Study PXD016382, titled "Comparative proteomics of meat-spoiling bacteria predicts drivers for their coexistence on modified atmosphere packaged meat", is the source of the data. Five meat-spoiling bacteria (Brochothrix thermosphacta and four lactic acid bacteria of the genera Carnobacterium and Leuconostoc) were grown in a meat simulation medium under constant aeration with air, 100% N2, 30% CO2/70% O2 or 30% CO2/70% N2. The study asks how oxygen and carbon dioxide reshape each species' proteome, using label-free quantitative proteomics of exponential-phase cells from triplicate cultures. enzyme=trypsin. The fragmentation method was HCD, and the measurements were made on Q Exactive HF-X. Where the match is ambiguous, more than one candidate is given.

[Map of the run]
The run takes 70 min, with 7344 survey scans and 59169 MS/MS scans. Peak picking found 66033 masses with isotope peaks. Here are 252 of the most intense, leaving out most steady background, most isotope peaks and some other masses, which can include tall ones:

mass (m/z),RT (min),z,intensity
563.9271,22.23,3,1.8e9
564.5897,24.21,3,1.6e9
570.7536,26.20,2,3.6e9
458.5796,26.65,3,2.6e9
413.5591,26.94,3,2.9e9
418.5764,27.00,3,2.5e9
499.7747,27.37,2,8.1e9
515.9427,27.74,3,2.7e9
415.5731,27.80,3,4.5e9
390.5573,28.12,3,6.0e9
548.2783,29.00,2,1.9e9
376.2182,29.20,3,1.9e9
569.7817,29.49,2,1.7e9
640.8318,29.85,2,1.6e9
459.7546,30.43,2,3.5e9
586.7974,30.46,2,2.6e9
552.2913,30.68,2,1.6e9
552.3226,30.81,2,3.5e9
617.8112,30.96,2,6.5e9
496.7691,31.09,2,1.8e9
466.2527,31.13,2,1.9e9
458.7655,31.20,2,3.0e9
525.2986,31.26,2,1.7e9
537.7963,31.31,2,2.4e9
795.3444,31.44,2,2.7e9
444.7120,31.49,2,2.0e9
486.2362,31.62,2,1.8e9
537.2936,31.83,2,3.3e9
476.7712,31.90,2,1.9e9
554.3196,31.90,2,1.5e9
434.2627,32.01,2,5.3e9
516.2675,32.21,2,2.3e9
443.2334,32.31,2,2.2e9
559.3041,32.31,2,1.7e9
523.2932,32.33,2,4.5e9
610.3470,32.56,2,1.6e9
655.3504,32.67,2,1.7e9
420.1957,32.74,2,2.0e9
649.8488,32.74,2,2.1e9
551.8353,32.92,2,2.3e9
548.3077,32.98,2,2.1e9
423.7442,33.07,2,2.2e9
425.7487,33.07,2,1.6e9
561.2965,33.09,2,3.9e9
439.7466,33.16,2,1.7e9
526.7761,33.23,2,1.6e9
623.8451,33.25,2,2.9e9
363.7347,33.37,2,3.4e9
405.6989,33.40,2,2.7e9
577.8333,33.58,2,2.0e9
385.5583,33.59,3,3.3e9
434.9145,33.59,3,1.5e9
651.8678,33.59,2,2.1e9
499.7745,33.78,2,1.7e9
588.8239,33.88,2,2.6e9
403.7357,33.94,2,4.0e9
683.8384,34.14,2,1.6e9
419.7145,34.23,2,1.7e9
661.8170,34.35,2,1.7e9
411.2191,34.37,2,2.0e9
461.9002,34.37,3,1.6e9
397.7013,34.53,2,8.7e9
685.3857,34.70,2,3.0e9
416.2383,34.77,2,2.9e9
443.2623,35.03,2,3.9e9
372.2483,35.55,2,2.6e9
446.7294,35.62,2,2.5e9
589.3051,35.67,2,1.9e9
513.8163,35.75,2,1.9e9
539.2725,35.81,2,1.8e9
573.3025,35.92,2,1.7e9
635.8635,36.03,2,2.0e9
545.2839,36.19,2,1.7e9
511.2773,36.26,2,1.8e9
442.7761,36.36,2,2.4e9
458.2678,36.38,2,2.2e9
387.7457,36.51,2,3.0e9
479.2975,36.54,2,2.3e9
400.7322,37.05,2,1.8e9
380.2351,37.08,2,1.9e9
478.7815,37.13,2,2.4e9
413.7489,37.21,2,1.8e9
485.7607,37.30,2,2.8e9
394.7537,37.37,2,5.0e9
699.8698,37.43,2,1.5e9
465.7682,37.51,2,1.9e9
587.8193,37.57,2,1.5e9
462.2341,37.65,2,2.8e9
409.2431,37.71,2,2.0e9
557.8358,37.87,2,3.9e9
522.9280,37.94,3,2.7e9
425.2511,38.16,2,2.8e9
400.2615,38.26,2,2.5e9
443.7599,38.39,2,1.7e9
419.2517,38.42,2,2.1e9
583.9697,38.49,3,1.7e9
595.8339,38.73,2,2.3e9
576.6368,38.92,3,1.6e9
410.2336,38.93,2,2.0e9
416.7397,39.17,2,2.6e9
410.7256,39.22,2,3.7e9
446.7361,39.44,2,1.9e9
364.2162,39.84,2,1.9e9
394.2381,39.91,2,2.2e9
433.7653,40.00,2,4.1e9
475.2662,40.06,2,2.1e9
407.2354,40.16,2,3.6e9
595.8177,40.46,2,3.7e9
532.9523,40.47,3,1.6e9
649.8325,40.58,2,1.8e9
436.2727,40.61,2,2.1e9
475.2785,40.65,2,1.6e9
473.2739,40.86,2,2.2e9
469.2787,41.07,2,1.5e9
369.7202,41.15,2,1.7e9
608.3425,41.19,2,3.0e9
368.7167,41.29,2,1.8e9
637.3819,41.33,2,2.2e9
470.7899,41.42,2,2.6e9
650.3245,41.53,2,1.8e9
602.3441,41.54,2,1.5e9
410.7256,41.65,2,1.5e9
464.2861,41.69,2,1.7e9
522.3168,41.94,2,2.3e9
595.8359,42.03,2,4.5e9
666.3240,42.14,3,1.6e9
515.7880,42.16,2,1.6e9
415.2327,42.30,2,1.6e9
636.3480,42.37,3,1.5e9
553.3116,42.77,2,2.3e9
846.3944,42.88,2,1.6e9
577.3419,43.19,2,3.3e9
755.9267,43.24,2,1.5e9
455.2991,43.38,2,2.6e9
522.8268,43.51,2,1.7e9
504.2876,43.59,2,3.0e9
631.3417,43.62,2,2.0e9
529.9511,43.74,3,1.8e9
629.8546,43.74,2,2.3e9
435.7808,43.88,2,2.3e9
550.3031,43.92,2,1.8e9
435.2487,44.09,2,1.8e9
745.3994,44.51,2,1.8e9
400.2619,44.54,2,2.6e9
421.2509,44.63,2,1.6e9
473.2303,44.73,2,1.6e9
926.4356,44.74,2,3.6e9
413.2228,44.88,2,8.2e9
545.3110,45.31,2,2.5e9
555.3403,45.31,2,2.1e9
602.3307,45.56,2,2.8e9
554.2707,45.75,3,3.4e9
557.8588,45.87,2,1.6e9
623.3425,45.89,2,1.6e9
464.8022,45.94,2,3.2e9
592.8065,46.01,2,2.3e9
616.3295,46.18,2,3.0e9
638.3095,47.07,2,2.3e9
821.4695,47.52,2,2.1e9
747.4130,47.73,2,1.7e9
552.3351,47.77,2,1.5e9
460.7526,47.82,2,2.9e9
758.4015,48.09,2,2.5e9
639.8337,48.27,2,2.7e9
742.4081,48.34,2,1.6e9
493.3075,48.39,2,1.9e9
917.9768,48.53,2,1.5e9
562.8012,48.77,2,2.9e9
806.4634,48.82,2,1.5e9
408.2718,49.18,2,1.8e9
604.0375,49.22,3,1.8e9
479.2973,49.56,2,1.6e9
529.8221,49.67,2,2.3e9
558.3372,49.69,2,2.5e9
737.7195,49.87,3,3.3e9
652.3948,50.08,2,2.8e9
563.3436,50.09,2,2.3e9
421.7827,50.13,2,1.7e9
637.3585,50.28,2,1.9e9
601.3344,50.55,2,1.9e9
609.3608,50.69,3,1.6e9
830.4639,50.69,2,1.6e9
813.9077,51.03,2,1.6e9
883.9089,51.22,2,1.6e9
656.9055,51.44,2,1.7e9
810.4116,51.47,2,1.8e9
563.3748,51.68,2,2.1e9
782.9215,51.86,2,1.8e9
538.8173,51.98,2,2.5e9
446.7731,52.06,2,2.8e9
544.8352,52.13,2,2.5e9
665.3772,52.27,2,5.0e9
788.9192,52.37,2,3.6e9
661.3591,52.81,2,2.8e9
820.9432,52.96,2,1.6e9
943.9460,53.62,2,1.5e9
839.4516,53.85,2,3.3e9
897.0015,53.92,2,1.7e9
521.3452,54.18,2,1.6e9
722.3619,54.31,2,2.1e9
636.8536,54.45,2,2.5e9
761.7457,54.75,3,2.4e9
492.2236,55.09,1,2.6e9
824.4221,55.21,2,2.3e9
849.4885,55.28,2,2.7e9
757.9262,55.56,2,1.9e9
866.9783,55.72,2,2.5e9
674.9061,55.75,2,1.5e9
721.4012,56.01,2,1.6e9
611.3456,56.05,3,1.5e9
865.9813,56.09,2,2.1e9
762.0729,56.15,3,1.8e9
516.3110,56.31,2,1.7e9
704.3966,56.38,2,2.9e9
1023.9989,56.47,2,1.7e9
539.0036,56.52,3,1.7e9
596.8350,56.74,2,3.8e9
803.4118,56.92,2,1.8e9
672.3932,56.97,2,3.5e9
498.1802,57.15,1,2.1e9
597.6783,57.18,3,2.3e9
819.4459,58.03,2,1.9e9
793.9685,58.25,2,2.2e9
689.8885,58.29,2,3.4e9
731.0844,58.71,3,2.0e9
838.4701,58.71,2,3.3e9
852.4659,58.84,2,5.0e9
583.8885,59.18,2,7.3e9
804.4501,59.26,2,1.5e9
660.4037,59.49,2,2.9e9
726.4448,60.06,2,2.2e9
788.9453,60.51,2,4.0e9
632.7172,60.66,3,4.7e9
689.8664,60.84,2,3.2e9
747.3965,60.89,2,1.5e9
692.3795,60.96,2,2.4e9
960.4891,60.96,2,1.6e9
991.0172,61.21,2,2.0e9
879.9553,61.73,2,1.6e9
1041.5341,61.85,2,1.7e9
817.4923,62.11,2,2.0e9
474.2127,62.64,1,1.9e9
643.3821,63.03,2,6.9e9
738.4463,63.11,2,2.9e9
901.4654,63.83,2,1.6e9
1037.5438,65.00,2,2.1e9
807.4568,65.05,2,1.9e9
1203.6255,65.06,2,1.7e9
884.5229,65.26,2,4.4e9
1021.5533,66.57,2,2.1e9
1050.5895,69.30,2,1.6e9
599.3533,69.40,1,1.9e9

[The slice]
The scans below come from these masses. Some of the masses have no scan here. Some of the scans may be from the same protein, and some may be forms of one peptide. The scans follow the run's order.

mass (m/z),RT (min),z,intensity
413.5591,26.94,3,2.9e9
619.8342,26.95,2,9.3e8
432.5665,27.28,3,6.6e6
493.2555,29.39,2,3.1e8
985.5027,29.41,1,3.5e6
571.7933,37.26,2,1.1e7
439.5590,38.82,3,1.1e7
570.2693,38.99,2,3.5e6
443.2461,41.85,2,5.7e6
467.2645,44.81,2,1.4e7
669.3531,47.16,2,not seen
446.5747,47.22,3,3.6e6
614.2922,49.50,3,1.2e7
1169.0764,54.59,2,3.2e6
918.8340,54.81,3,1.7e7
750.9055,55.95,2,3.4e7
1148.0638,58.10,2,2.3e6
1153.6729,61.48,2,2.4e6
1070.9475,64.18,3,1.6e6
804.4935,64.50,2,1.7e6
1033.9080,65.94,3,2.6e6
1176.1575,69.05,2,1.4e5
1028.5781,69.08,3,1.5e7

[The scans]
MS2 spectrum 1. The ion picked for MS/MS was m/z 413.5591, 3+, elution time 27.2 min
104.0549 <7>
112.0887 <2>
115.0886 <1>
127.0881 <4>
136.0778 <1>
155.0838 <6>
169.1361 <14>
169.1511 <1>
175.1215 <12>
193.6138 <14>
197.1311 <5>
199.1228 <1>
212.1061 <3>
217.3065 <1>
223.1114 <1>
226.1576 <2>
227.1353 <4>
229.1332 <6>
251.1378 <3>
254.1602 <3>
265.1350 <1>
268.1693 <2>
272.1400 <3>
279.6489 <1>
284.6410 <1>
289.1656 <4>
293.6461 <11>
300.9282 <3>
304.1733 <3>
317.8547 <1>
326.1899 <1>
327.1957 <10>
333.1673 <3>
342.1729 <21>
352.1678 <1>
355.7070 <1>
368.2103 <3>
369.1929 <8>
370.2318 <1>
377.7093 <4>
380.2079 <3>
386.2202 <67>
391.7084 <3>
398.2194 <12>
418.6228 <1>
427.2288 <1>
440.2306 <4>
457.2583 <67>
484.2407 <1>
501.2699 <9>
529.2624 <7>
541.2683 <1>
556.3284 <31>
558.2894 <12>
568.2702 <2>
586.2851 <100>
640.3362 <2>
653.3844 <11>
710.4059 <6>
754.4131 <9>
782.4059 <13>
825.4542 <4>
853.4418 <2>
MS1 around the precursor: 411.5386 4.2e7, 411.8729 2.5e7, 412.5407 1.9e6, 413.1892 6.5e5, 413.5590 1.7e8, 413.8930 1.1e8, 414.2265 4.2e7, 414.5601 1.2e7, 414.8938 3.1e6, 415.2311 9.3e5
Proposed peptides:
1) RPGSMGPVAPNR 99%
Interpreted peaks:
* 104.0549 = immonium M
* 112.0887 = immonium R-NH3
* 127.0881 = internal PG-CO
* 155.0838 = internal PG
* 169.1361 = internal PV-CO
* 175.1215 = y1
* 193.6138 = y3^2+
* 197.1311 = internal PV
* 212.1061 = internal PN
* 229.1332 = y4^2+
* 265.1350 = b5^2+
* 268.1693 = internal PVA
* 272.1400 = y2-NH3
* 284.6410 = b6-H2O^2+
* 289.1656 = y2
* 293.6461 = b6^2+
* 327.1957 = y6^2+
* 333.1673 = b7-H2O^2+
* 342.1729 = b7^2+
* 355.7070 = y7^2+
* 368.2103 = y3-H2O
* 369.1929 = y3-NH3
* 380.2079 = b4-H2O
* 386.2202 = y3
* 391.7084 = b8^2+
* 398.2194 = b4
* 427.2288 = b9^2+
* 440.2306 = y4-NH3
* 457.2583 = y4
* 501.2699 = a5
* 529.2624 = b5
* 556.3284 = y5
* 558.2894 = a6
* 568.2702 = b6-H2O
* 586.2851 = b6
* 653.3844 = y6
* 710.4059 = y7
* 754.4131 = a8
* 782.4059 = b8
* 825.4542 = a9
* 853.4418 = b9

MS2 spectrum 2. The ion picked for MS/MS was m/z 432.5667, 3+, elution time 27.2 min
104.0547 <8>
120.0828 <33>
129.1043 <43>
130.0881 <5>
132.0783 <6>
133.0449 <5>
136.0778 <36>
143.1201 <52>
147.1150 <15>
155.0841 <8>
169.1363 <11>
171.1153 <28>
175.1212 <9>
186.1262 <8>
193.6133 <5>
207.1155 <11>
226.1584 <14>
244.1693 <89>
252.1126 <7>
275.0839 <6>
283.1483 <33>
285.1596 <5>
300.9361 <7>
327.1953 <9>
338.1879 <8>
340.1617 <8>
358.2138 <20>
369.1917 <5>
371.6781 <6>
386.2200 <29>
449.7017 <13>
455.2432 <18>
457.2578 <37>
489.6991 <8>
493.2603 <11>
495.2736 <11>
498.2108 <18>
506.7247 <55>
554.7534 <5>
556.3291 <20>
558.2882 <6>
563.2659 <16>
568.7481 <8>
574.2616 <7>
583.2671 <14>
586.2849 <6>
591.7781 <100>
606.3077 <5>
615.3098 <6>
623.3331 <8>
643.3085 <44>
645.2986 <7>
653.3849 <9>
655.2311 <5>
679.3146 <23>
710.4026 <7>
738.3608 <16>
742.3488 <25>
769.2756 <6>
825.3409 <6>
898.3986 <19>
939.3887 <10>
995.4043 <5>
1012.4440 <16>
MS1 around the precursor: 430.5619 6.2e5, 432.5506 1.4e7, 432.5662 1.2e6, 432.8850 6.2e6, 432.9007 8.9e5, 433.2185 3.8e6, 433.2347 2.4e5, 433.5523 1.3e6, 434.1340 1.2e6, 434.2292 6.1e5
Proposed peptides:
1) (cam)-RPGSMGPVAPNR 45%
Interpreted peaks:
* 104.0547 = immonium M
* 175.1212 = y1
* 193.6133 = y3^2+
* 327.1953 = y6^2+
* 369.1917 = y3-NH3
* 386.2200 = y3
* 455.2432 = b4
* 457.2578 = y4
* 493.2603 = y10^2+
* 556.3291 = y5
* 558.2882 = a5
* 586.2849 = b5
* 615.3098 = a6
* 643.3085 = b6
* 653.3849 = y6
* 710.4026 = y7

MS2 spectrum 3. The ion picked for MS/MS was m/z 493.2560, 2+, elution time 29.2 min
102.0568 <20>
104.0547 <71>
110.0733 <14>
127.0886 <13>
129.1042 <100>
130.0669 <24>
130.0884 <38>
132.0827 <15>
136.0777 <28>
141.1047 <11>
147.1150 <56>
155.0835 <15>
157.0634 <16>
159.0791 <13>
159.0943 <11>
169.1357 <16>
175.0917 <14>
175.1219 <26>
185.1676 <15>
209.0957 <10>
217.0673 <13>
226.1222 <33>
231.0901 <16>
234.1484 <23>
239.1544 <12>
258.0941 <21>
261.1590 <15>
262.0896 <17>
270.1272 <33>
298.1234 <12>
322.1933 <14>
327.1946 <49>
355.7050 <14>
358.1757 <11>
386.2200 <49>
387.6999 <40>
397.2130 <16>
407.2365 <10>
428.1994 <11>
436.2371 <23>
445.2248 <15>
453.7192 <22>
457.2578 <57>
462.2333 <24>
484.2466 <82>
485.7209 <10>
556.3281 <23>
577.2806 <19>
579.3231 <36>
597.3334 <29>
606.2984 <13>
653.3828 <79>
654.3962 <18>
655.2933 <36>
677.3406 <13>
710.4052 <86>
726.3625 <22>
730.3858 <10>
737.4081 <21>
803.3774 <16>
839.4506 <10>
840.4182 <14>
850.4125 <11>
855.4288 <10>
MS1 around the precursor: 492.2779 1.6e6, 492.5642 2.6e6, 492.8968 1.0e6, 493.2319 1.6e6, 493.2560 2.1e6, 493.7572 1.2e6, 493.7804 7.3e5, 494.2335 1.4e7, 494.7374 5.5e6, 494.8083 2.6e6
Compared with scan 1, this peptide measures about 253.16 Da lighter. Recurring here: that scan's y1, y3, y4, y5, y6, y6^2+, y7 and y7^2+.
Proposed peptides:
1) GSMGPVAPNR 99%
Interpreted peaks:
* 104.0547 = immonium M
* 175.1219 = y1
* 258.0941 = b3-H2O
* 327.1946 = y6^2+
* 355.7050 = y7^2+
* 386.2200 = y3
* 457.2578 = y4
* 484.2466 = prec-H2O^2+
* 556.3281 = y5
* 653.3828 = y6
* 710.4052 = y7

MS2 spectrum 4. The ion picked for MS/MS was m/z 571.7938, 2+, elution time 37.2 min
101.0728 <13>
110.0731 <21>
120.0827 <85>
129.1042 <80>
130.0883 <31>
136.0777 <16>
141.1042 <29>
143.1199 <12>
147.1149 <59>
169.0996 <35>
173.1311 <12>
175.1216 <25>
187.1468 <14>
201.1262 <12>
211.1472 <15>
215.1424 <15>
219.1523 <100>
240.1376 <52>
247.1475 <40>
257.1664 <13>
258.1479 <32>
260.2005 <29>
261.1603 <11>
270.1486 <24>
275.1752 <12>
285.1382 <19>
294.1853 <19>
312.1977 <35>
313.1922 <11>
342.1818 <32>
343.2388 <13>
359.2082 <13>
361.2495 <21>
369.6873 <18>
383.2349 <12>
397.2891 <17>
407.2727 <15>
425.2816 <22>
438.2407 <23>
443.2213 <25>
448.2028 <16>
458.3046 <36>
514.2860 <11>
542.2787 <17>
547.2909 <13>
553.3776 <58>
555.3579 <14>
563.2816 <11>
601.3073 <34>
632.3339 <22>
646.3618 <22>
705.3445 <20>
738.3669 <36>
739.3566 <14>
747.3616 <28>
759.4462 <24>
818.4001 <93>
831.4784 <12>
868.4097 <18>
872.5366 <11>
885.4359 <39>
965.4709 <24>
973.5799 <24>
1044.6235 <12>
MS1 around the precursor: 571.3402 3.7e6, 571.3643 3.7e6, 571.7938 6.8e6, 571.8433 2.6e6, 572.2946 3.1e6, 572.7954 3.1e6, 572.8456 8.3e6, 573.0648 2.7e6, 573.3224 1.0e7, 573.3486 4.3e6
Proposed peptides:
1) GSIFHYYQK 99%
Interpreted peaks:
* 101.0728 = immonium Q
* 110.0731 = immonium H
* 120.0827 = immonium F
* 129.1042 = y1-H2O
* 130.0883 = y1-NH3
* 136.0777 = immonium Y
* 147.1149 = y1
* 240.1376 = b3-H2O
* 257.1664 = y2-H2O
* 258.1479 = b3
* 275.1752 = y2
* 369.6873 = y5^2+
* 438.2407 = y3
* 443.2213 = y6^2+
* 448.2028 = internal FHY
* 514.2860 = a5
* 542.2787 = b5
* 563.2816 = prec-NH3^2+
* 601.3073 = y4
* 705.3445 = b6
* 738.3669 = y5
* 868.4097 = b7
* 885.4359 = y6

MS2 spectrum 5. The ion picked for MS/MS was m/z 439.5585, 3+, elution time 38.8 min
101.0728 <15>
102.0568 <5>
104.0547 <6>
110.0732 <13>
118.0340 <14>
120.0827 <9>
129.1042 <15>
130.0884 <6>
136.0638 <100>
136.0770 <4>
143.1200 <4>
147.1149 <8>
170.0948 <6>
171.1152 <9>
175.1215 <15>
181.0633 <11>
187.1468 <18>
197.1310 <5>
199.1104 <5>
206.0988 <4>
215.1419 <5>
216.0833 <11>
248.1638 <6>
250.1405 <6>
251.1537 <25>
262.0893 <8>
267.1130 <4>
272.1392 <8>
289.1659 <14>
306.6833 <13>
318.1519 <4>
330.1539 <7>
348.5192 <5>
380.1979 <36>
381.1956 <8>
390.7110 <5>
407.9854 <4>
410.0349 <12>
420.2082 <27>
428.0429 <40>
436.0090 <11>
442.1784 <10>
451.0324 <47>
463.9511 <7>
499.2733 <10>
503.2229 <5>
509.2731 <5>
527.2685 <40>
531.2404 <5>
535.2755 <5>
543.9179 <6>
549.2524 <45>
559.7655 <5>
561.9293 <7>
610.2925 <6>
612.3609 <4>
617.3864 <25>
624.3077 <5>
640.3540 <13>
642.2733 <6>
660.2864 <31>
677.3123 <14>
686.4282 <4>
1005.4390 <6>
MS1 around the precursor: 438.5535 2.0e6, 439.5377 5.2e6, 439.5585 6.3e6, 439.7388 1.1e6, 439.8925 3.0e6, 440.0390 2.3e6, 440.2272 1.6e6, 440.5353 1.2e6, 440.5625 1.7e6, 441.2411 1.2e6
Proposed peptides:
1) LHEFIQEMNR 99%
Interpreted peaks:
* 101.0728 = immonium Q
* 102.0568 = immonium E
* 104.0547 = immonium M
* 110.0732 = immonium H
* 120.0827 = immonium F
* 175.1215 = y1
* 251.1537 = b2
* 272.1392 = y2-NH3
* 289.1659 = y2
* 330.1539 = y5-H2O^2+
* 380.1979 = b3
* 420.2082 = y3
* 499.2733 = a4
* 527.2685 = b4
* 531.2404 = y4-H2O
* 549.2524 = y4
* 612.3609 = a5
* 640.3540 = b5
* 660.2864 = y5-NH3
* 677.3123 = y5

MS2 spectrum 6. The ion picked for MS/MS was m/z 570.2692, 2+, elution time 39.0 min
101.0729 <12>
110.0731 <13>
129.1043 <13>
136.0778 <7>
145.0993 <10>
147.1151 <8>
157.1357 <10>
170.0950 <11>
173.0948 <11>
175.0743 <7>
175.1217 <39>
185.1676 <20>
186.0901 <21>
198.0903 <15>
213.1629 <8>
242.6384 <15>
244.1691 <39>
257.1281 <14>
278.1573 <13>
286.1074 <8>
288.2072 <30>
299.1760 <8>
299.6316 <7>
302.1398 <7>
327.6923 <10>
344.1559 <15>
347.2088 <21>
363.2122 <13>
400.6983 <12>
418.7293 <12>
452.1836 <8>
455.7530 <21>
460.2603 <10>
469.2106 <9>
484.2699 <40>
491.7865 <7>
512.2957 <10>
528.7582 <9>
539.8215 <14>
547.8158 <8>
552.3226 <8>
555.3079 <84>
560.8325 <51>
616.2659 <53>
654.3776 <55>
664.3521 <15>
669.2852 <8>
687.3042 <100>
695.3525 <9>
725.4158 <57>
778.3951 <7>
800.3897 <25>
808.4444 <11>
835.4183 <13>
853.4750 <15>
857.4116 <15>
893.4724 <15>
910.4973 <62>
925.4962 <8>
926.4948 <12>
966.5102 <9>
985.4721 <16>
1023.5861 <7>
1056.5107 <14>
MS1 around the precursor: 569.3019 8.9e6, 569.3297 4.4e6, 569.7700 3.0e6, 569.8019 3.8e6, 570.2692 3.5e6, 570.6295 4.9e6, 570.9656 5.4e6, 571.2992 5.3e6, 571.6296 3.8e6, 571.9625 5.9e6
Proposed peptides:
1) DSTGNGFGDLR picked at isotope +1 90%
Interpreted peaks:
* 175.0743 = a2
* 175.1217 = y1
* 286.1074 = b3-H2O
* 288.2072 = y2
* 460.2603 = y4
* 664.3521 = y6
* 778.3951 = y7
* 835.4183 = y8

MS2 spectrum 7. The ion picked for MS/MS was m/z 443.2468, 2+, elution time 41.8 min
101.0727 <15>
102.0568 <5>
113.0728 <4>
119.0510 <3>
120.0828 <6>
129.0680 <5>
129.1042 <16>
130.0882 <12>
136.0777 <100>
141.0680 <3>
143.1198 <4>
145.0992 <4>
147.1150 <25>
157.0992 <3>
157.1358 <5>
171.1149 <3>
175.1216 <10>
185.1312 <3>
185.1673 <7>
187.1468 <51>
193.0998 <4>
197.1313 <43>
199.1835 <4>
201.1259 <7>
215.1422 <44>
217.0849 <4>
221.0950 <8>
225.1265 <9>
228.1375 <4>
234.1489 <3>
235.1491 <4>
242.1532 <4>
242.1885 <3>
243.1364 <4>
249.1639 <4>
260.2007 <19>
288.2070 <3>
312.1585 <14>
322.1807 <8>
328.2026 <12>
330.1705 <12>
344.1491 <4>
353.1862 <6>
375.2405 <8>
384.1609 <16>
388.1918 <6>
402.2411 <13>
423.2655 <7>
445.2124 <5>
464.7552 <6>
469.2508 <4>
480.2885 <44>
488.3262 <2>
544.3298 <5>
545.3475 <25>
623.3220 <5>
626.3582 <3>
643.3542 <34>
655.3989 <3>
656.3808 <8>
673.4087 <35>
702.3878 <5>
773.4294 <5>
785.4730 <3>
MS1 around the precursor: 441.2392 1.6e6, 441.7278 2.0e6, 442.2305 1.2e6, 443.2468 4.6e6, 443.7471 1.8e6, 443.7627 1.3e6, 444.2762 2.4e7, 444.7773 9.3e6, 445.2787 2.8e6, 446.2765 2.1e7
Proposed peptides:
1) ELYGYIK 99%
Interpreted peaks:
* 102.0568 = a1
* 129.1042 = y1-H2O
* 130.0882 = y1-NH3
* 136.0777 = immonium Y
* 147.1150 = y1
* 193.0998 = internal YG-CO
* 215.1422 = a2
* 221.0950 = internal YG
* 225.1265 = b2-H2O
* 242.1885 = y2-H2O
* 243.1364 = b2
* 260.2007 = y2
* 322.1807 = y5^2+
* 384.1609 = internal YGY
* 388.1918 = b3-H2O
* 423.2655 = y3
* 445.2124 = b4-H2O
* 480.2885 = y4
* 643.3542 = y5

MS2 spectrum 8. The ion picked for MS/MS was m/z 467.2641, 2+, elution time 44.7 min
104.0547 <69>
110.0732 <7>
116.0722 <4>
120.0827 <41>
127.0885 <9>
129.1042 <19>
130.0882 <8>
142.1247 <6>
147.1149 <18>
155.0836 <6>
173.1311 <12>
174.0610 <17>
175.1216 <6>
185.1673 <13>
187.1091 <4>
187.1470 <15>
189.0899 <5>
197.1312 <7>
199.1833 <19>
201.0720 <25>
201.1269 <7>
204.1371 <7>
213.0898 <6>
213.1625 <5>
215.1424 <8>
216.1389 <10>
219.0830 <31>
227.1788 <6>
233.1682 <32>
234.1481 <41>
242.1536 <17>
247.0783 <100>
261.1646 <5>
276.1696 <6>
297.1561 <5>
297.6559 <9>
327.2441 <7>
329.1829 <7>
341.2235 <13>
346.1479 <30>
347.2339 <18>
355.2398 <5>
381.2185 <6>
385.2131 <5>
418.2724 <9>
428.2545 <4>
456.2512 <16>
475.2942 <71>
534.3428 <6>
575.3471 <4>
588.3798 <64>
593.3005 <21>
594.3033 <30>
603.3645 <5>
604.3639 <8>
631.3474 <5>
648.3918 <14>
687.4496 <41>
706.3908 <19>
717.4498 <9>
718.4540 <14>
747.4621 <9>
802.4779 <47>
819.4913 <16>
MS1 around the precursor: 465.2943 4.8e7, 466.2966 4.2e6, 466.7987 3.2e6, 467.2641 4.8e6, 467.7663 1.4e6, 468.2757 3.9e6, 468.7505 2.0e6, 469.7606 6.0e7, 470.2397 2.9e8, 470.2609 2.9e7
Proposed peptides:
1) MDVIGAISK 99%
Interpreted peaks:
* 104.0547 = immonium M
* 129.1042 = y1-H2O
* 130.0882 = y1-NH3
* 147.1149 = y1
* 185.1673 = internal VI-CO
* 201.1269 = y4-NH3^2+
* 213.1625 = internal VI
* 216.1389 = y2-H2O
* 219.0830 = a2
* 234.1481 = y2
* 242.1536 = internal IGA
* 247.0783 = b2
* 341.2235 = internal VIGA
* 346.1479 = b3
* 347.2339 = y3
* 355.2398 = internal IGAI
* 385.2131 = internal DVIG
* 418.2724 = y4
* 475.2942 = y5
* 588.3798 = y6
* 687.4496 = y7
* 802.4779 = y8

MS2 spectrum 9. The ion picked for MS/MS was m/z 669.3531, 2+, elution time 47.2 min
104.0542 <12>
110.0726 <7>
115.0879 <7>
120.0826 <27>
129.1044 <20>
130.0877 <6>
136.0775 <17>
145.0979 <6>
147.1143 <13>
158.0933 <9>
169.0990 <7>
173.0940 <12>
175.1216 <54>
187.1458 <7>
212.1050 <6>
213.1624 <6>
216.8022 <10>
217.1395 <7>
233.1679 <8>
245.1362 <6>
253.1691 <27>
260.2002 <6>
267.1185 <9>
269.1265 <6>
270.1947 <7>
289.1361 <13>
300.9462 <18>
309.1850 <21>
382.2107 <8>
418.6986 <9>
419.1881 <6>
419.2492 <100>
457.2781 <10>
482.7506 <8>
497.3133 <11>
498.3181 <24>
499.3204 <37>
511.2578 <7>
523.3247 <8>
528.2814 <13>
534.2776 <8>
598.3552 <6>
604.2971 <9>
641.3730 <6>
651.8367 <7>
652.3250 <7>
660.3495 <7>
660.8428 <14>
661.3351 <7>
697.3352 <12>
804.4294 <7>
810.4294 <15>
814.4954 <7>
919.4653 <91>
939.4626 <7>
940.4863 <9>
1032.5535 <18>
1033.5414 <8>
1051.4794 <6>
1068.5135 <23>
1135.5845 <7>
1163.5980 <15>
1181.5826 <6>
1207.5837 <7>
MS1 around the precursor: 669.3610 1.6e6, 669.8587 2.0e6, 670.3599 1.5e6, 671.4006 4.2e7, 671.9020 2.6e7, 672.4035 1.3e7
Proposed peptides:
1) LREEIYDLMR 90%
Interpreted peaks:
* 104.0542 = immonium M
* 136.0775 = immonium Y
* 158.0933 = y1-NH3
* 175.1216 = y1
* 217.1395 = internal LM-CO
* 245.1362 = internal LM
* 253.1691 = b2-NH3
* 270.1947 = b2
* 289.1361 = y2-NH3
* 382.2107 = b3-NH3
* 419.2492 = y3
* 511.2578 = b4-NH3
* 528.2814 = b4
* 534.2776 = y4
* 604.2971 = y9-NH3^2+
* 641.3730 = b5
* 660.3495 = prec-H2O^2+
* 660.8428 = prec-NH3^2+
* 697.3352 = y5
* 804.4294 = b6
* 810.4294 = y6
* 919.4653 = b7
* 939.4626 = y7
* 1032.5535 = b8
* 1051.4794 = y8-NH3
* 1068.5135 = y8
* 1163.5980 = b9
* 1207.5837 = y9-NH3

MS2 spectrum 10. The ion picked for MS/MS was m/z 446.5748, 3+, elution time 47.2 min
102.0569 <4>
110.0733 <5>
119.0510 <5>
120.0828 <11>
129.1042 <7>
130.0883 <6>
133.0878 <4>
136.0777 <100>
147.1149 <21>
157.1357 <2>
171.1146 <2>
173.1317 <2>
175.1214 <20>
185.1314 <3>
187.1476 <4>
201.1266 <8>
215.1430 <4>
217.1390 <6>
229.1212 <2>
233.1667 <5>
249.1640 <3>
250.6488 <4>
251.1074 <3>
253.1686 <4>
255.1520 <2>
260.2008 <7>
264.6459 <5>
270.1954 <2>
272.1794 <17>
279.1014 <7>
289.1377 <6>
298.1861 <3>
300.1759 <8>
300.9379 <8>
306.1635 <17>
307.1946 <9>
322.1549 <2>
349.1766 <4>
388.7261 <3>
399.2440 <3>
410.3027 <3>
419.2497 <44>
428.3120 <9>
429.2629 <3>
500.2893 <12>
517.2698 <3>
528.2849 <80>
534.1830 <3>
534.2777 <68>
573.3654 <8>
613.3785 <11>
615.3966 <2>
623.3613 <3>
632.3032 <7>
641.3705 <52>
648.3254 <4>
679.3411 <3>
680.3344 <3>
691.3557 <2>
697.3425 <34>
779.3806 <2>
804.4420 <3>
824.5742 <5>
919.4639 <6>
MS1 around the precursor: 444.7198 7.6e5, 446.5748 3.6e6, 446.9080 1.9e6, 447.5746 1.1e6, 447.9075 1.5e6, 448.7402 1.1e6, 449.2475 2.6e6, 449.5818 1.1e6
Same neutral mass as scan 9, at another charge and at about the same time. Recurring here: scan 9's b4, b5, b6, b7, y1, y3, y4 and y5.
Proposed peptides:
1) LREEIYDLMR 99%
Interpreted peaks:
* 102.0569 = immonium E
* 136.0777 = immonium Y
* 175.1214 = y1
* 201.1266 = internal DL-CO
* 229.1212 = internal DL
* 251.1074 = internal YD-CO
* 253.1686 = b2-NH3
* 264.6459 = b4^2+
* 270.1954 = b2
* 279.1014 = internal YD
* 289.1377 = y2-NH3
* 306.1635 = y2
* 349.1766 = y5^2+
* 399.2440 = b3
* 419.2497 = y3
* 500.2893 = a4
* 528.2849 = b4
* 534.2777 = y4
* 613.3785 = a5
* 623.3613 = b5-H2O
* 641.3705 = b5
* 697.3425 = y5
* 804.4420 = b6
* 919.4639 = b7

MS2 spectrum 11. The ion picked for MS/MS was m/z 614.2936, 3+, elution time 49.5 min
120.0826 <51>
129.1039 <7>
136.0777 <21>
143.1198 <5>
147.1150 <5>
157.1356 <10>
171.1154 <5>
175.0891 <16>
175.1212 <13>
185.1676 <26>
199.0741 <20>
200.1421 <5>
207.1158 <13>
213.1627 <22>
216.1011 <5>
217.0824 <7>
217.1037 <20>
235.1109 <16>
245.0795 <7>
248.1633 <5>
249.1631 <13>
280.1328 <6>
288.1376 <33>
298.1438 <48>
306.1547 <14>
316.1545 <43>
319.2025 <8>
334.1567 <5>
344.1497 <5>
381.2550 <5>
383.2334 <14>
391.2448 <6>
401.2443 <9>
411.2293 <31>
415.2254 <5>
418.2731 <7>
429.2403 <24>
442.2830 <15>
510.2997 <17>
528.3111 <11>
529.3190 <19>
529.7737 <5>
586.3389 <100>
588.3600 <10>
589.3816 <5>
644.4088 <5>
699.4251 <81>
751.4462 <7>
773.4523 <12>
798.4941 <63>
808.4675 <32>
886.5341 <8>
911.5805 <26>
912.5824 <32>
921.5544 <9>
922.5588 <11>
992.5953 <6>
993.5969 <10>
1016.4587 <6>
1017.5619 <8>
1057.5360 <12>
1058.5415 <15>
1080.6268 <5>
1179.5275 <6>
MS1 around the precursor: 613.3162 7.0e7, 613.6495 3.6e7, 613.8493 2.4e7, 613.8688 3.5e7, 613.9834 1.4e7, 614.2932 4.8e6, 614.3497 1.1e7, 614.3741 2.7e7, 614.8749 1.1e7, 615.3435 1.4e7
Proposed peptides:
1) FWNTLYFENHDQAR 90%
Interpreted peaks:
* 120.0826 = immonium F
* 136.0777 = immonium Y
* 175.1212 = y1
* 306.1547 = a2
* 334.1567 = b2
* 1016.4587 = y8
* 1179.5275 = y9

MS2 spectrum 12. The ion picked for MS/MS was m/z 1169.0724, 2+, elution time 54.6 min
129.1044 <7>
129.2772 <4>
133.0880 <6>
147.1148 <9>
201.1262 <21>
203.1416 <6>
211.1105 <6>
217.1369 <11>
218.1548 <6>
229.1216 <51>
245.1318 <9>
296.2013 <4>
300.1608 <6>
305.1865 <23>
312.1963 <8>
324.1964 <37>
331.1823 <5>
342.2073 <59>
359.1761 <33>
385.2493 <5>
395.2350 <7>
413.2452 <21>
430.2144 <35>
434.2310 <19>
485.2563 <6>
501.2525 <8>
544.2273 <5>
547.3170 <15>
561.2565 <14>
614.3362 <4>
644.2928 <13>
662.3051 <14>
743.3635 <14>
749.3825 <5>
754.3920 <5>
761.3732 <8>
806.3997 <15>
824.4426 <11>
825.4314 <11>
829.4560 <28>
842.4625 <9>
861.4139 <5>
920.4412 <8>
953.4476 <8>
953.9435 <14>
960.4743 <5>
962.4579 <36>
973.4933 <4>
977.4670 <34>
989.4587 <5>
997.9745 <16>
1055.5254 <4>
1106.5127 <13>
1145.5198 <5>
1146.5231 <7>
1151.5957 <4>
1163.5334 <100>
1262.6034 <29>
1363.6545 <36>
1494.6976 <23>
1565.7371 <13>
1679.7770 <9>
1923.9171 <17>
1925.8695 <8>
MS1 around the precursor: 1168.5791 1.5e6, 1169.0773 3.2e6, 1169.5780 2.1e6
Proposed peptides:
1) EVLAPFNAMTVGEGNGSDIESAK picked at isotope +1 99%
Interpreted peaks:
* 129.1044 = y1-H2O
* 147.1148 = y1
* 201.1262 = a2
* 211.1105 = b2-H2O
* 217.1369 = internal PF-CO
* 218.1548 = y2
* 229.1216 = b2
* 245.1318 = internal PF
* 305.1865 = y3
* 324.1964 = b3-H2O
* 342.2073 = b3
* 359.1761 = internal PFN
* 385.2493 = a4
* 395.2350 = b4-H2O
* 413.2452 = b4
* 430.2144 = internal APFN
* 434.2310 = y4
* 547.3170 = y5
* 561.2565 = internal PFNAM
* 662.3051 = internal PFNAMT
* 749.3825 = y7
* 754.3920 = b7-NH3
* 806.3997 = y8
* 824.4426 = b8-H2O
* 825.4314 = b8-NH3
* 920.4412 = y9
* 953.4476 = y19-H2O^2+
* 953.9435 = y19-NH3^2+
* 962.4579 = y19^2+
* 973.4933 = b9
* 977.4670 = y10
* 989.4587 = y20-NH3^2+
* 997.9745 = y20^2+
* 1106.5127 = y11
* 1145.5198 = y12-H2O
* 1146.5231 = y12-H2O iso1
* 1163.5334 = y12
* 1262.6034 = y13
* 1363.6545 = y14
* 1494.6976 = y15
* 1565.7371 = y16
* 1679.7770 = y17
* 1923.9171 = y19

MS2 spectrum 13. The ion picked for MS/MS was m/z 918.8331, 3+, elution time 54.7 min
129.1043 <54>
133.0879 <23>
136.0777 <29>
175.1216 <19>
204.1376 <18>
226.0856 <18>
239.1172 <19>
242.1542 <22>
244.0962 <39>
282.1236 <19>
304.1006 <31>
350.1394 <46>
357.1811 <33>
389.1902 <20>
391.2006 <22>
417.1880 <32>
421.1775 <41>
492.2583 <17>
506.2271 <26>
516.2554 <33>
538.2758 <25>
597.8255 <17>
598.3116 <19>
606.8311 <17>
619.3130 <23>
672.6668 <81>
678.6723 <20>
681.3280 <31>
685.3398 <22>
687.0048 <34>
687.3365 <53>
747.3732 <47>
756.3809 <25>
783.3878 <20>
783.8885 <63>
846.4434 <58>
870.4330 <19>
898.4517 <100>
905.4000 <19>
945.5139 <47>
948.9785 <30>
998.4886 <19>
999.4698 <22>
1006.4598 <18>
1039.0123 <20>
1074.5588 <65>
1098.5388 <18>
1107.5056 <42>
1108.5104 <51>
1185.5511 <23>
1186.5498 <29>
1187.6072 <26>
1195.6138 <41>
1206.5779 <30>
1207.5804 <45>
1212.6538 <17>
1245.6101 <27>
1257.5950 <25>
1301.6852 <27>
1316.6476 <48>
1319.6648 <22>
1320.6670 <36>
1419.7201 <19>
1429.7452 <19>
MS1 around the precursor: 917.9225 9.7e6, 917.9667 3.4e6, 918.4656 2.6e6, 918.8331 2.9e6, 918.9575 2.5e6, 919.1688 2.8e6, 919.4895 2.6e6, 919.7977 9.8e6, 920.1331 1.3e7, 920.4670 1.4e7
Proposed peptides:
1) KLPGQMGGTQITIQNLEVVQIDSER 99%
Interpreted peaks:
* 175.1216 = y1
* 357.1811 = internal NLE
* 391.2006 = y3
* 506.2271 = y4
* 597.8255 = b12-H2O^2+
* 606.8311 = b12^2+
* 619.3130 = y5
* 747.3732 = y6
* 846.4434 = y7
* 945.5139 = y8
* 1074.5588 = y9
* 1212.6538 = b12
* 1301.6852 = y11
* 1429.7452 = y12
Probably mixed in: GMDIVIVTTANTDEEAR [z=2] - b3 304.1006, b4 417.1880, b5 516.2554, y9 1006.4598, y10 1107.5056, y11 1206.5779, y12 1319.6648

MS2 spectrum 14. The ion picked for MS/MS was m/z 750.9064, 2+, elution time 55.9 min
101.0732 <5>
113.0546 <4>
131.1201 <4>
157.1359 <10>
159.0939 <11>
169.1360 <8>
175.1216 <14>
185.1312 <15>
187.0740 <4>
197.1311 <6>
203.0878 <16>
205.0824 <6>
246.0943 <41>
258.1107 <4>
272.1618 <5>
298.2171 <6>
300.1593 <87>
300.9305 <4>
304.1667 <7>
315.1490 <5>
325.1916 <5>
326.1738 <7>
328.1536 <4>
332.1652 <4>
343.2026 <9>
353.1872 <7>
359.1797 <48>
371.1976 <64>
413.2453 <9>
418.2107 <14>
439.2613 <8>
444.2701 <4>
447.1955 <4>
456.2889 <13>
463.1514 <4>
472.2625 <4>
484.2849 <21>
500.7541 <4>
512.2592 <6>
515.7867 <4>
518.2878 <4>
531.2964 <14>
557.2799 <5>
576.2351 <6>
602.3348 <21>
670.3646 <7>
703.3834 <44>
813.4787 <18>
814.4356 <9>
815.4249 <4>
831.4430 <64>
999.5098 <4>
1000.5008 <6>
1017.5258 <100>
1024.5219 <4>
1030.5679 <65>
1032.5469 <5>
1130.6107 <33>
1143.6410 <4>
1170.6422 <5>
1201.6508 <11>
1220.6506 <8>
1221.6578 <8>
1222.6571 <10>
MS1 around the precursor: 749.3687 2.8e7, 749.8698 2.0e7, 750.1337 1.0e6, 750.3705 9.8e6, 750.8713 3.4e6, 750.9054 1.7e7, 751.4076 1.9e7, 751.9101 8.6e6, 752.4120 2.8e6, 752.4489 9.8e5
Proposed peptides:
1) ADLALWQTALNER 99%
Interpreted peaks:
* 101.0732 = immonium Q
* 157.1359 = internal LA-CO
* 159.0939 = immonium W
* 175.1216 = y1
* 185.1312 = internal LA
* 187.0740 = b2
* 272.1618 = a3
* 298.2171 = internal LAL
* 300.1593 = b3
* 304.1667 = y2
* 315.1490 = internal WQ
* 343.2026 = a4
* 353.1872 = b4-H2O
* 371.1976 = b4
* 413.2453 = internal DLAL
* 418.2107 = y3
* 456.2889 = a5
* 484.2849 = b5
* 500.7541 = y8-NH3^2+
* 531.2964 = y4
* 602.3348 = y5
* 670.3646 = b6
* 703.3834 = y6
* 831.4430 = y7
* 999.5098 = y8-H2O
* 1000.5008 = y8-NH3
* 1017.5258 = y8
* 1130.6107 = y9
* 1201.6508 = y10

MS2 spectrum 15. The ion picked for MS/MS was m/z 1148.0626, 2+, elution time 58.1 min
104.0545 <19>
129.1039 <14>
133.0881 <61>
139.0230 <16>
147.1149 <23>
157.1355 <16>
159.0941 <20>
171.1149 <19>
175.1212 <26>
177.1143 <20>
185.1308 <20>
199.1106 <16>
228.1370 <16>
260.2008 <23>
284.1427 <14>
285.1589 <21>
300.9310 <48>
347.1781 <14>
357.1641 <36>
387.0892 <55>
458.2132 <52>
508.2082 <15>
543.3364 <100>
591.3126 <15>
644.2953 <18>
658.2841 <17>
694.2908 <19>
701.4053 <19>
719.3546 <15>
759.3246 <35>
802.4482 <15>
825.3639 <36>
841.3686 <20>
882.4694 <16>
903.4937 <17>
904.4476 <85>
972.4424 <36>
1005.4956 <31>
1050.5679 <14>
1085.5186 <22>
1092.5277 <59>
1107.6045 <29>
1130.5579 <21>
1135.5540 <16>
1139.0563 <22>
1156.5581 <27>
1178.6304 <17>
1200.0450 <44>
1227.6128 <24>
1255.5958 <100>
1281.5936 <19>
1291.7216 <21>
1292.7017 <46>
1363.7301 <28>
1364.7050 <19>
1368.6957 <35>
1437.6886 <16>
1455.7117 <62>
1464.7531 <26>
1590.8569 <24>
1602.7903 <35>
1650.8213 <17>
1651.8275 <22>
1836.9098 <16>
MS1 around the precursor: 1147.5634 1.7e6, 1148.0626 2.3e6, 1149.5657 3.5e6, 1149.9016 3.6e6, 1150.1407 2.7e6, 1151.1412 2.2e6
Proposed peptides:
1) TPMQWDATANAGFTTGTPWLK picked at isotope +1 98%
Interpreted peaks:
* 104.0545 = immonium M
* 129.1039 = y1-H2O
* 147.1149 = y1
* 159.0941 = immonium W
* 171.1149 = a2
* 199.1106 = b2
* 260.2008 = y2
* 357.1641 = internal PMQ
* 458.2132 = b4
* 543.3364 = y4
* 644.2953 = b5
* 701.4053 = y6
* 759.3246 = b6
* 802.4482 = y7
* 903.4937 = y8
* 1050.5679 = y9
* 1107.6045 = y10
* 1139.0563 = prec-NH3^2+
* 1178.6304 = y11
* 1292.7017 = y12
* 1363.7301 = y13
* 1464.7531 = y14
* 1650.8213 = y16
* 1651.8275 = y16 iso1
* 1836.9098 = y17

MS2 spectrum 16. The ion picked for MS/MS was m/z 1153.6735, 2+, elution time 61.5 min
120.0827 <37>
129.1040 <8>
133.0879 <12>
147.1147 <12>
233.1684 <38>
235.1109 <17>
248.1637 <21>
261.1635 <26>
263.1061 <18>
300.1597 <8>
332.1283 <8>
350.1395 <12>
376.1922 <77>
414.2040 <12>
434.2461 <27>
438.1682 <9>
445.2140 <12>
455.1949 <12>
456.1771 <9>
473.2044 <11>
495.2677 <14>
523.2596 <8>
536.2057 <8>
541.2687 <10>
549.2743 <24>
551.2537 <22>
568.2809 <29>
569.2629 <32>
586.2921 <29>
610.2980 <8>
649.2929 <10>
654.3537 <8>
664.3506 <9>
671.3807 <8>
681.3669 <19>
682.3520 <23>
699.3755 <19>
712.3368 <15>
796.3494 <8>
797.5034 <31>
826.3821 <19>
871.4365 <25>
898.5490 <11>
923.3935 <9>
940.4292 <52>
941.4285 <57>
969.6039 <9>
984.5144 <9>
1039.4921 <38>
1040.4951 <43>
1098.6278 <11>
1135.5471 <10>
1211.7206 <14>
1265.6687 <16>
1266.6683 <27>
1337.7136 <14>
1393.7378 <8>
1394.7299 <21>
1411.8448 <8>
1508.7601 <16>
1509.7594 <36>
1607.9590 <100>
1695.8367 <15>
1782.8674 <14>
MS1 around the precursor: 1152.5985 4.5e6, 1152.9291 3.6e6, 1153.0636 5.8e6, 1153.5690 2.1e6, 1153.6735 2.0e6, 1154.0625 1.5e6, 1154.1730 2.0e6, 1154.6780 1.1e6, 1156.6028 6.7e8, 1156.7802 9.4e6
Proposed peptides:
1) TANGELIPVTVIEATPNVVLQK 90%
Interpreted peaks:
* 129.1040 = y1-H2O
* 147.1147 = y1
* 300.1597 = internal GEL
* 414.2040 = internal NGEL
* 455.1949 = b5-H2O
* 456.1771 = b5-NH3
* 473.2044 = b5
* 568.2809 = b6-H2O
* 569.2629 = b6-NH3
* 586.2921 = b6
* 671.3807 = a7
* 681.3669 = b7-H2O
* 682.3520 = b7-NH3
* 699.3755 = b7
* 797.5034 = y7
* 898.5490 = y8
* 1098.6278 = y10
* 1211.7206 = y11
* 1411.8448 = y13
* 1607.9590 = y15

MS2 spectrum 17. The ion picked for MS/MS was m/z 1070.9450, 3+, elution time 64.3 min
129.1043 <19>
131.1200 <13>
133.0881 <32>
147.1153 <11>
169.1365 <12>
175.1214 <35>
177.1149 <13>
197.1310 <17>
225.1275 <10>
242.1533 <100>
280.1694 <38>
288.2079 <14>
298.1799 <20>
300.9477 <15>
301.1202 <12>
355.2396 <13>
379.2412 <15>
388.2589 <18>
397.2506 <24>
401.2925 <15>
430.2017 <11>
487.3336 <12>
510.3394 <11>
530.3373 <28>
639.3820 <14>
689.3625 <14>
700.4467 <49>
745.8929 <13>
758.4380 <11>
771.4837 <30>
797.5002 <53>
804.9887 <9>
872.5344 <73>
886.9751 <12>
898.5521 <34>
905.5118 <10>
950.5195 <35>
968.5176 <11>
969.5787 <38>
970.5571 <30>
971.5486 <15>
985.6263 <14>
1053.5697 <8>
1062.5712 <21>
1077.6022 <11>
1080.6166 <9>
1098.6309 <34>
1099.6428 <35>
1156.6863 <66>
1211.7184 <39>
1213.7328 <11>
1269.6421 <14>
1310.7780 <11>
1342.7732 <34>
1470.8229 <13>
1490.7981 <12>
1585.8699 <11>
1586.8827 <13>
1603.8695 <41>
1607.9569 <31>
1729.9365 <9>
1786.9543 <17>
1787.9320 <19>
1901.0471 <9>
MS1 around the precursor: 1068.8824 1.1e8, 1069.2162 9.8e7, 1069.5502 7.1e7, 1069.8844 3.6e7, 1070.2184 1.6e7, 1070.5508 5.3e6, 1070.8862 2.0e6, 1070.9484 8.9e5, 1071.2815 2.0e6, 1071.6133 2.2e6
Against scan 16, this peptide measures about 904.48 Da heavier. The peaks in common include scan 16's y1, y7, y8, y10, y11 and y15. Shifted by that mass: scan 16's b6 to 1490.7981 (b14 here), b7 to 1603.8695 (b15 here).
Proposed peptides:
1) KVGMTQIFTANGELIPVTVIEATPNVVLQK 90%
Interpreted peaks:
* 129.1043 = y1-H2O
* 147.1153 = y1
* 280.1694 = internal PVT-H2O
* 298.1799 = internal PVT
* 301.1202 = internal NGE
* 388.2589 = y3
* 397.2506 = internal PVTV
* 487.3336 = y4
* 510.3394 = internal PVTVI
* 639.3820 = internal PVTVIE
* 689.3625 = b13^2+
* 700.4467 = y6
* 745.8929 = b14^2+
* 758.4380 = b7
* 797.5002 = y7
* 898.5521 = y8
* 905.5118 = b8
* 969.5787 = y9
* 1077.6022 = b10
* 1080.6166 = y10-H2O
* 1098.6309 = y10
* 1099.6428 = y10 iso1
* 1211.7184 = y11
* 1310.7780 = y12
* 1490.7981 = b14
* 1585.8699 = b15-H2O
* 1586.8827 = b15-H2O iso1
* 1603.8695 = b15
* 1607.9569 = y15
* 1901.0471 = b18
Probably mixed in: LQIGGSDQWGNITAGLELIR [z=2] - y1 175.1214, b2 242.1533, y2 288.2079, b3 355.2396, y3 401.2925, y4 530.3373, y7 771.4837, y8 872.5344, y11 1156.6863, b12 1269.6421, y12 1342.7732, y13 1470.8229

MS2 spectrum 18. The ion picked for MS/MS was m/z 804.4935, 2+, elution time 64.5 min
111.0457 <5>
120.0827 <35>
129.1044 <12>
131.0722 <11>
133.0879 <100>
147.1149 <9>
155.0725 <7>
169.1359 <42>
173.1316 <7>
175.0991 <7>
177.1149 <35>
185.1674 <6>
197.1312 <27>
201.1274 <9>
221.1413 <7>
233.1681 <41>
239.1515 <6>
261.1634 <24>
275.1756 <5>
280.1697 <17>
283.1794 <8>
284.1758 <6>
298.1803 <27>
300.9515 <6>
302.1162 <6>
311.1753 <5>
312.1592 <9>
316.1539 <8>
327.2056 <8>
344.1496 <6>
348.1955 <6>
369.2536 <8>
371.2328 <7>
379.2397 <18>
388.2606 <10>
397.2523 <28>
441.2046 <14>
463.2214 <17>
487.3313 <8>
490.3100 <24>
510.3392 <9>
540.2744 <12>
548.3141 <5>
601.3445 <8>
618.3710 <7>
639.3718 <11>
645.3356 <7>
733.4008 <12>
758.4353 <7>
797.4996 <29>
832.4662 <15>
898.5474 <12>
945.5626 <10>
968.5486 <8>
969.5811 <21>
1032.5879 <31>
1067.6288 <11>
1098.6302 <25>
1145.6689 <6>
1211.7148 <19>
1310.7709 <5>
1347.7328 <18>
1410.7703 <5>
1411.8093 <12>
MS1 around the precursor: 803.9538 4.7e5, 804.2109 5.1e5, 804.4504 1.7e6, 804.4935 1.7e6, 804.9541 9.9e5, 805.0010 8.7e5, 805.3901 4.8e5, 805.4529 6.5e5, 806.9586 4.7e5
Against scan 16, this peptide measures about 698.36 Da lighter. Recurring here: that scan's y1, y7, y8, y10 and y11.
Proposed peptides:
1) PVTVIEATPNVVLQK 90%
Interpreted peaks:
* 129.1044 = y1-H2O
* 147.1149 = y1
* 169.1359 = a2
* 197.1312 = b2
* 275.1756 = y2
* 280.1697 = b3-H2O
* 298.1803 = b3
* 311.1753 = internal PNV
* 369.2536 = a4
* 371.2328 = y3-NH3
* 379.2397 = b4-H2O
* 388.2606 = y3
* 397.2523 = b4
* 487.3313 = y4
* 510.3392 = b5
* 797.4996 = y7
* 898.5474 = y8
* 969.5811 = y9
* 1098.6302 = y10
* 1211.7148 = y11

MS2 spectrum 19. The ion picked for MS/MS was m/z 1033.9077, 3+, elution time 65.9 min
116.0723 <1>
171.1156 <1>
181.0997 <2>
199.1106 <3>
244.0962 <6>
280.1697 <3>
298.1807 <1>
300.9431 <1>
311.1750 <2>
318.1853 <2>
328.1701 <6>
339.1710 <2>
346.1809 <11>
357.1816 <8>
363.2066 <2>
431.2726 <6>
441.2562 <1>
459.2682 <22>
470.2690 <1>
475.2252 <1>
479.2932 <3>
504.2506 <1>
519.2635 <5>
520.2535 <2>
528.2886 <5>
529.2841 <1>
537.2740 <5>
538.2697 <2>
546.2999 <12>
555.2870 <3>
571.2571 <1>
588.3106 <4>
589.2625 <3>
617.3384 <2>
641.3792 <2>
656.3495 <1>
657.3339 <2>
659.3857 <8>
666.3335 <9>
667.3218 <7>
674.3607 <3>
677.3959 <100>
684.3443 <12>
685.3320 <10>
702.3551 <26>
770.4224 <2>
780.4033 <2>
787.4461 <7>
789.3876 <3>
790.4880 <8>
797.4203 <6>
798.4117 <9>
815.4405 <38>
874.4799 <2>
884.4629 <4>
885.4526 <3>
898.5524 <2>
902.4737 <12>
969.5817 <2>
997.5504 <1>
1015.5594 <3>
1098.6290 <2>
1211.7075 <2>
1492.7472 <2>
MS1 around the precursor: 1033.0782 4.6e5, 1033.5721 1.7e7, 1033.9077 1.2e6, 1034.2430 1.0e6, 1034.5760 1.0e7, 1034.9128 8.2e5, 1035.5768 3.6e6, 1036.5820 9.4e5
Proposed peptides:
1) VGM(ox)TQIFTAN(deam)GELIPVTVIEATPNVVLQK 45%
Interpreted peaks:
* 441.2562 = y8-NH3^2+
* 898.5524 = y8
* 969.5817 = y9
* 1098.6290 = y10
* 1211.7075 = y11
* 1492.7472 = b14

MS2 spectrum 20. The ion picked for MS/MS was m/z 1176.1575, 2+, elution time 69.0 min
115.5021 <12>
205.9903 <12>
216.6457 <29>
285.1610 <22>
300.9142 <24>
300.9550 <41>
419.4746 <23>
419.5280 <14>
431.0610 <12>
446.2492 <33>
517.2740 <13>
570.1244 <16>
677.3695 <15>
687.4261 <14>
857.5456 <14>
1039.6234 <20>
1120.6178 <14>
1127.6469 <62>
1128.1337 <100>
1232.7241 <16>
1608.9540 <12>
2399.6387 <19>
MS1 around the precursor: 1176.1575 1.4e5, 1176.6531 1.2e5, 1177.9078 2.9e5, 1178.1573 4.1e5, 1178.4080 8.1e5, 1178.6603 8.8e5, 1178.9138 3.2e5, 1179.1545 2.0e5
Proposed peptides: not identified

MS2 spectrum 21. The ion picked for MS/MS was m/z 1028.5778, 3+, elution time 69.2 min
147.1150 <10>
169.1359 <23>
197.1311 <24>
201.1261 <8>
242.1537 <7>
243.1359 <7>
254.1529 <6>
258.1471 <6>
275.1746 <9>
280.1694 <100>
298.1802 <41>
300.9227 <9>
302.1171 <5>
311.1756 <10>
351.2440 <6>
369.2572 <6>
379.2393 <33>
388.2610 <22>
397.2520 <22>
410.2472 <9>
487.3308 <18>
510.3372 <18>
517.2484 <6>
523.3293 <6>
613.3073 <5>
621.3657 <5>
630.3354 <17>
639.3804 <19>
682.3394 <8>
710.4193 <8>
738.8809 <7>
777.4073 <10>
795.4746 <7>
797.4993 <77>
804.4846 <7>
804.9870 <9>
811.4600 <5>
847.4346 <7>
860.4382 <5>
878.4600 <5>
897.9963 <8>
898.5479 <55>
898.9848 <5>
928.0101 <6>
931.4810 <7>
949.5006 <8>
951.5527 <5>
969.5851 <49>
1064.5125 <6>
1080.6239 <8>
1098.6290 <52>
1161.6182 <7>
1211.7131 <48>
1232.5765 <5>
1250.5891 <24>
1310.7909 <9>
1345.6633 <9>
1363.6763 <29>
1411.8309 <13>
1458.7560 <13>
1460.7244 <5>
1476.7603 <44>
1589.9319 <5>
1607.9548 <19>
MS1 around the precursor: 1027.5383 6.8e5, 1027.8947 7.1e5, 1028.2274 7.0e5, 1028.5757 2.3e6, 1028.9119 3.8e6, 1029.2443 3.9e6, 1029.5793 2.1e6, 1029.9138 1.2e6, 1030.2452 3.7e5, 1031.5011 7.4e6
Relative to scan 17, this peptide measures about 127.10 Da lighter. Recurring here: scan 17's y4, y7, y8, y9, y10, y11, y12 and y15. Moved by the same mass: scan 17's b14 to 1363.6763 (b13 here), b15 to 1476.7603 (b14 here).
Proposed peptides:
1) VGMTQIFTAN(deam)GELIPVTVIEATPNVVLQK 98%
Interpreted peaks:
* 147.1150 = y1
* 169.1359 = internal PV-CO
* 197.1311 = internal PV
* 201.1261 = internal VT
* 242.1537 = internal QI
* 243.1359 = internal EL
* 258.1471 = y2-NH3
* 275.1746 = y2
* 280.1694 = internal PVT-H2O
* 298.1802 = internal PVT
* 311.1756 = internal PNV
* 388.2610 = y3
* 397.2520 = internal PVTV
* 410.2472 = internal PNVV
* 487.3308 = y4
* 510.3372 = internal PVTVI
* 517.2484 = b5
* 523.3293 = internal PNVVL
* 613.3073 = b6-NH3
* 630.3354 = b6
* 639.3804 = internal PVTVIE
* 777.4073 = b7
* 795.4746 = y15-H2O^2+
* 797.4993 = y7
* 804.4846 = y15^2+
* 804.9870 = y15^2+ iso1
* 860.4382 = b8-H2O
* 878.4600 = b8
* 898.5479 = y8
* 931.4810 = b9-H2O
* 949.5006 = b9
* 969.5851 = y9
* 1080.6239 = y10-H2O
* 1098.6290 = y10
* 1211.7131 = y11
* 1232.5765 = b12-H2O
* 1250.5891 = b12
* 1310.7909 = y12
* 1345.6633 = b13-H2O
* 1363.6763 = b13
* 1411.8309 = y13
* 1458.7560 = b14-H2O
* 1476.7603 = b14
* 1607.9548 = y15

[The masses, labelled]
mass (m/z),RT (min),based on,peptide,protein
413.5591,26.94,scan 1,RPGSMGPVAPNR,rplC
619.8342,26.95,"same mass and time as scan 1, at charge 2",RPGSMGPVAPNR,rplC
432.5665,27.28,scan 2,(cam)-RPGSMGPVAPNR (only a guess),"rplC, if the peptide is right"
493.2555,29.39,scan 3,GSMGPVAPNR,rplC
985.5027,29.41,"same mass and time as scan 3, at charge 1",GSMGPVAPNR,rplC
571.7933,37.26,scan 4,GSIFHYYQK,"oligo-1,6-glucosidase (A0A1D2LUD0)"
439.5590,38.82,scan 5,LHEFIQEMNR,"oligo-1,6-glucosidase (A0A1D2LUD0)"
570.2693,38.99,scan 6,DSTGNGFGDLR picked at isotope +1,"oligo-1,6-glucosidase (A0A1D2LUD0)"
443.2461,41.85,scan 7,ELYGYIK,Endonuclease GajA/Old nuclease/RecF-like AAA domain-containing protein (A0A1D2LT89)
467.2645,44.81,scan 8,MDVIGAISK,"oligo-1,6-glucosidase (A0A1D2LUD0)"
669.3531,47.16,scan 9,LREEIYDLMR,"oligo-1,6-glucosidase (A0A1D2LUD0)"
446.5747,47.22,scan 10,LREEIYDLMR,"oligo-1,6-glucosidase (A0A1D2LUD0)"
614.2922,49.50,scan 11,FWNTLYFENHDQAR,"oligo-1,6-glucosidase (A0A1D2LUD0)"
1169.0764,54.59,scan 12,EVLAPFNAMTVGEGNGSDIESAK picked at isotope +1,"oligo-1,6-glucosidase (A0A1D2LUD0)"
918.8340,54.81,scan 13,KLPGQMGGTQITIQNLEVVQIDSER,rplC
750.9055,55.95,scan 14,ADLALWQTALNER,"oligo-1,6-glucosidase (A0A1D2LUD0)"
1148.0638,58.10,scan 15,TPMQWDATANAGFTTGTPWLK picked at isotope +1,"oligo-1,6-glucosidase (A0A1D2LUD0)"
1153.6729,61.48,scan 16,TANGELIPVTVIEATPNVVLQK,rplC
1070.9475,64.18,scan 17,KVGMTQIFTANGELIPVTVIEATPNVVLQK,rplC
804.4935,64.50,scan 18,PVTVIEATPNVVLQK,rplC
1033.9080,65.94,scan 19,VGM(ox)TQIFTAN(deam)GELIPVTVIEATPNVVLQK (only a guess),"rplC, if the peptide is right"
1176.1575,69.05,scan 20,unknown,-
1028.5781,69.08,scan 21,VGMTQIFTAN(deam)GELIPVTVIEATPNVVLQK,rplC

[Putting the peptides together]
- Scans 1, 3, 13, 16, 17, 18 and 21: 7 peptides of Large ribosomal subunit protein uL3 (rplC, A0A1D2JVA2). These scans cover residues 9-38, 142-153 and 159-183 of its 208 residues. Scans 2 and 19 may belong here too.
- Scans 4, 5, 6, 8, 9, 10, 11, 12, 14 and 15: 9 peptides of oligo-1,6-glucosidase (CNY62_01070, A0A1D2LUD0). These scans cover residues 19-29, 176-185, 197-205, 230-262, 306-332, 420-440 and 458-466 of its 558 residues.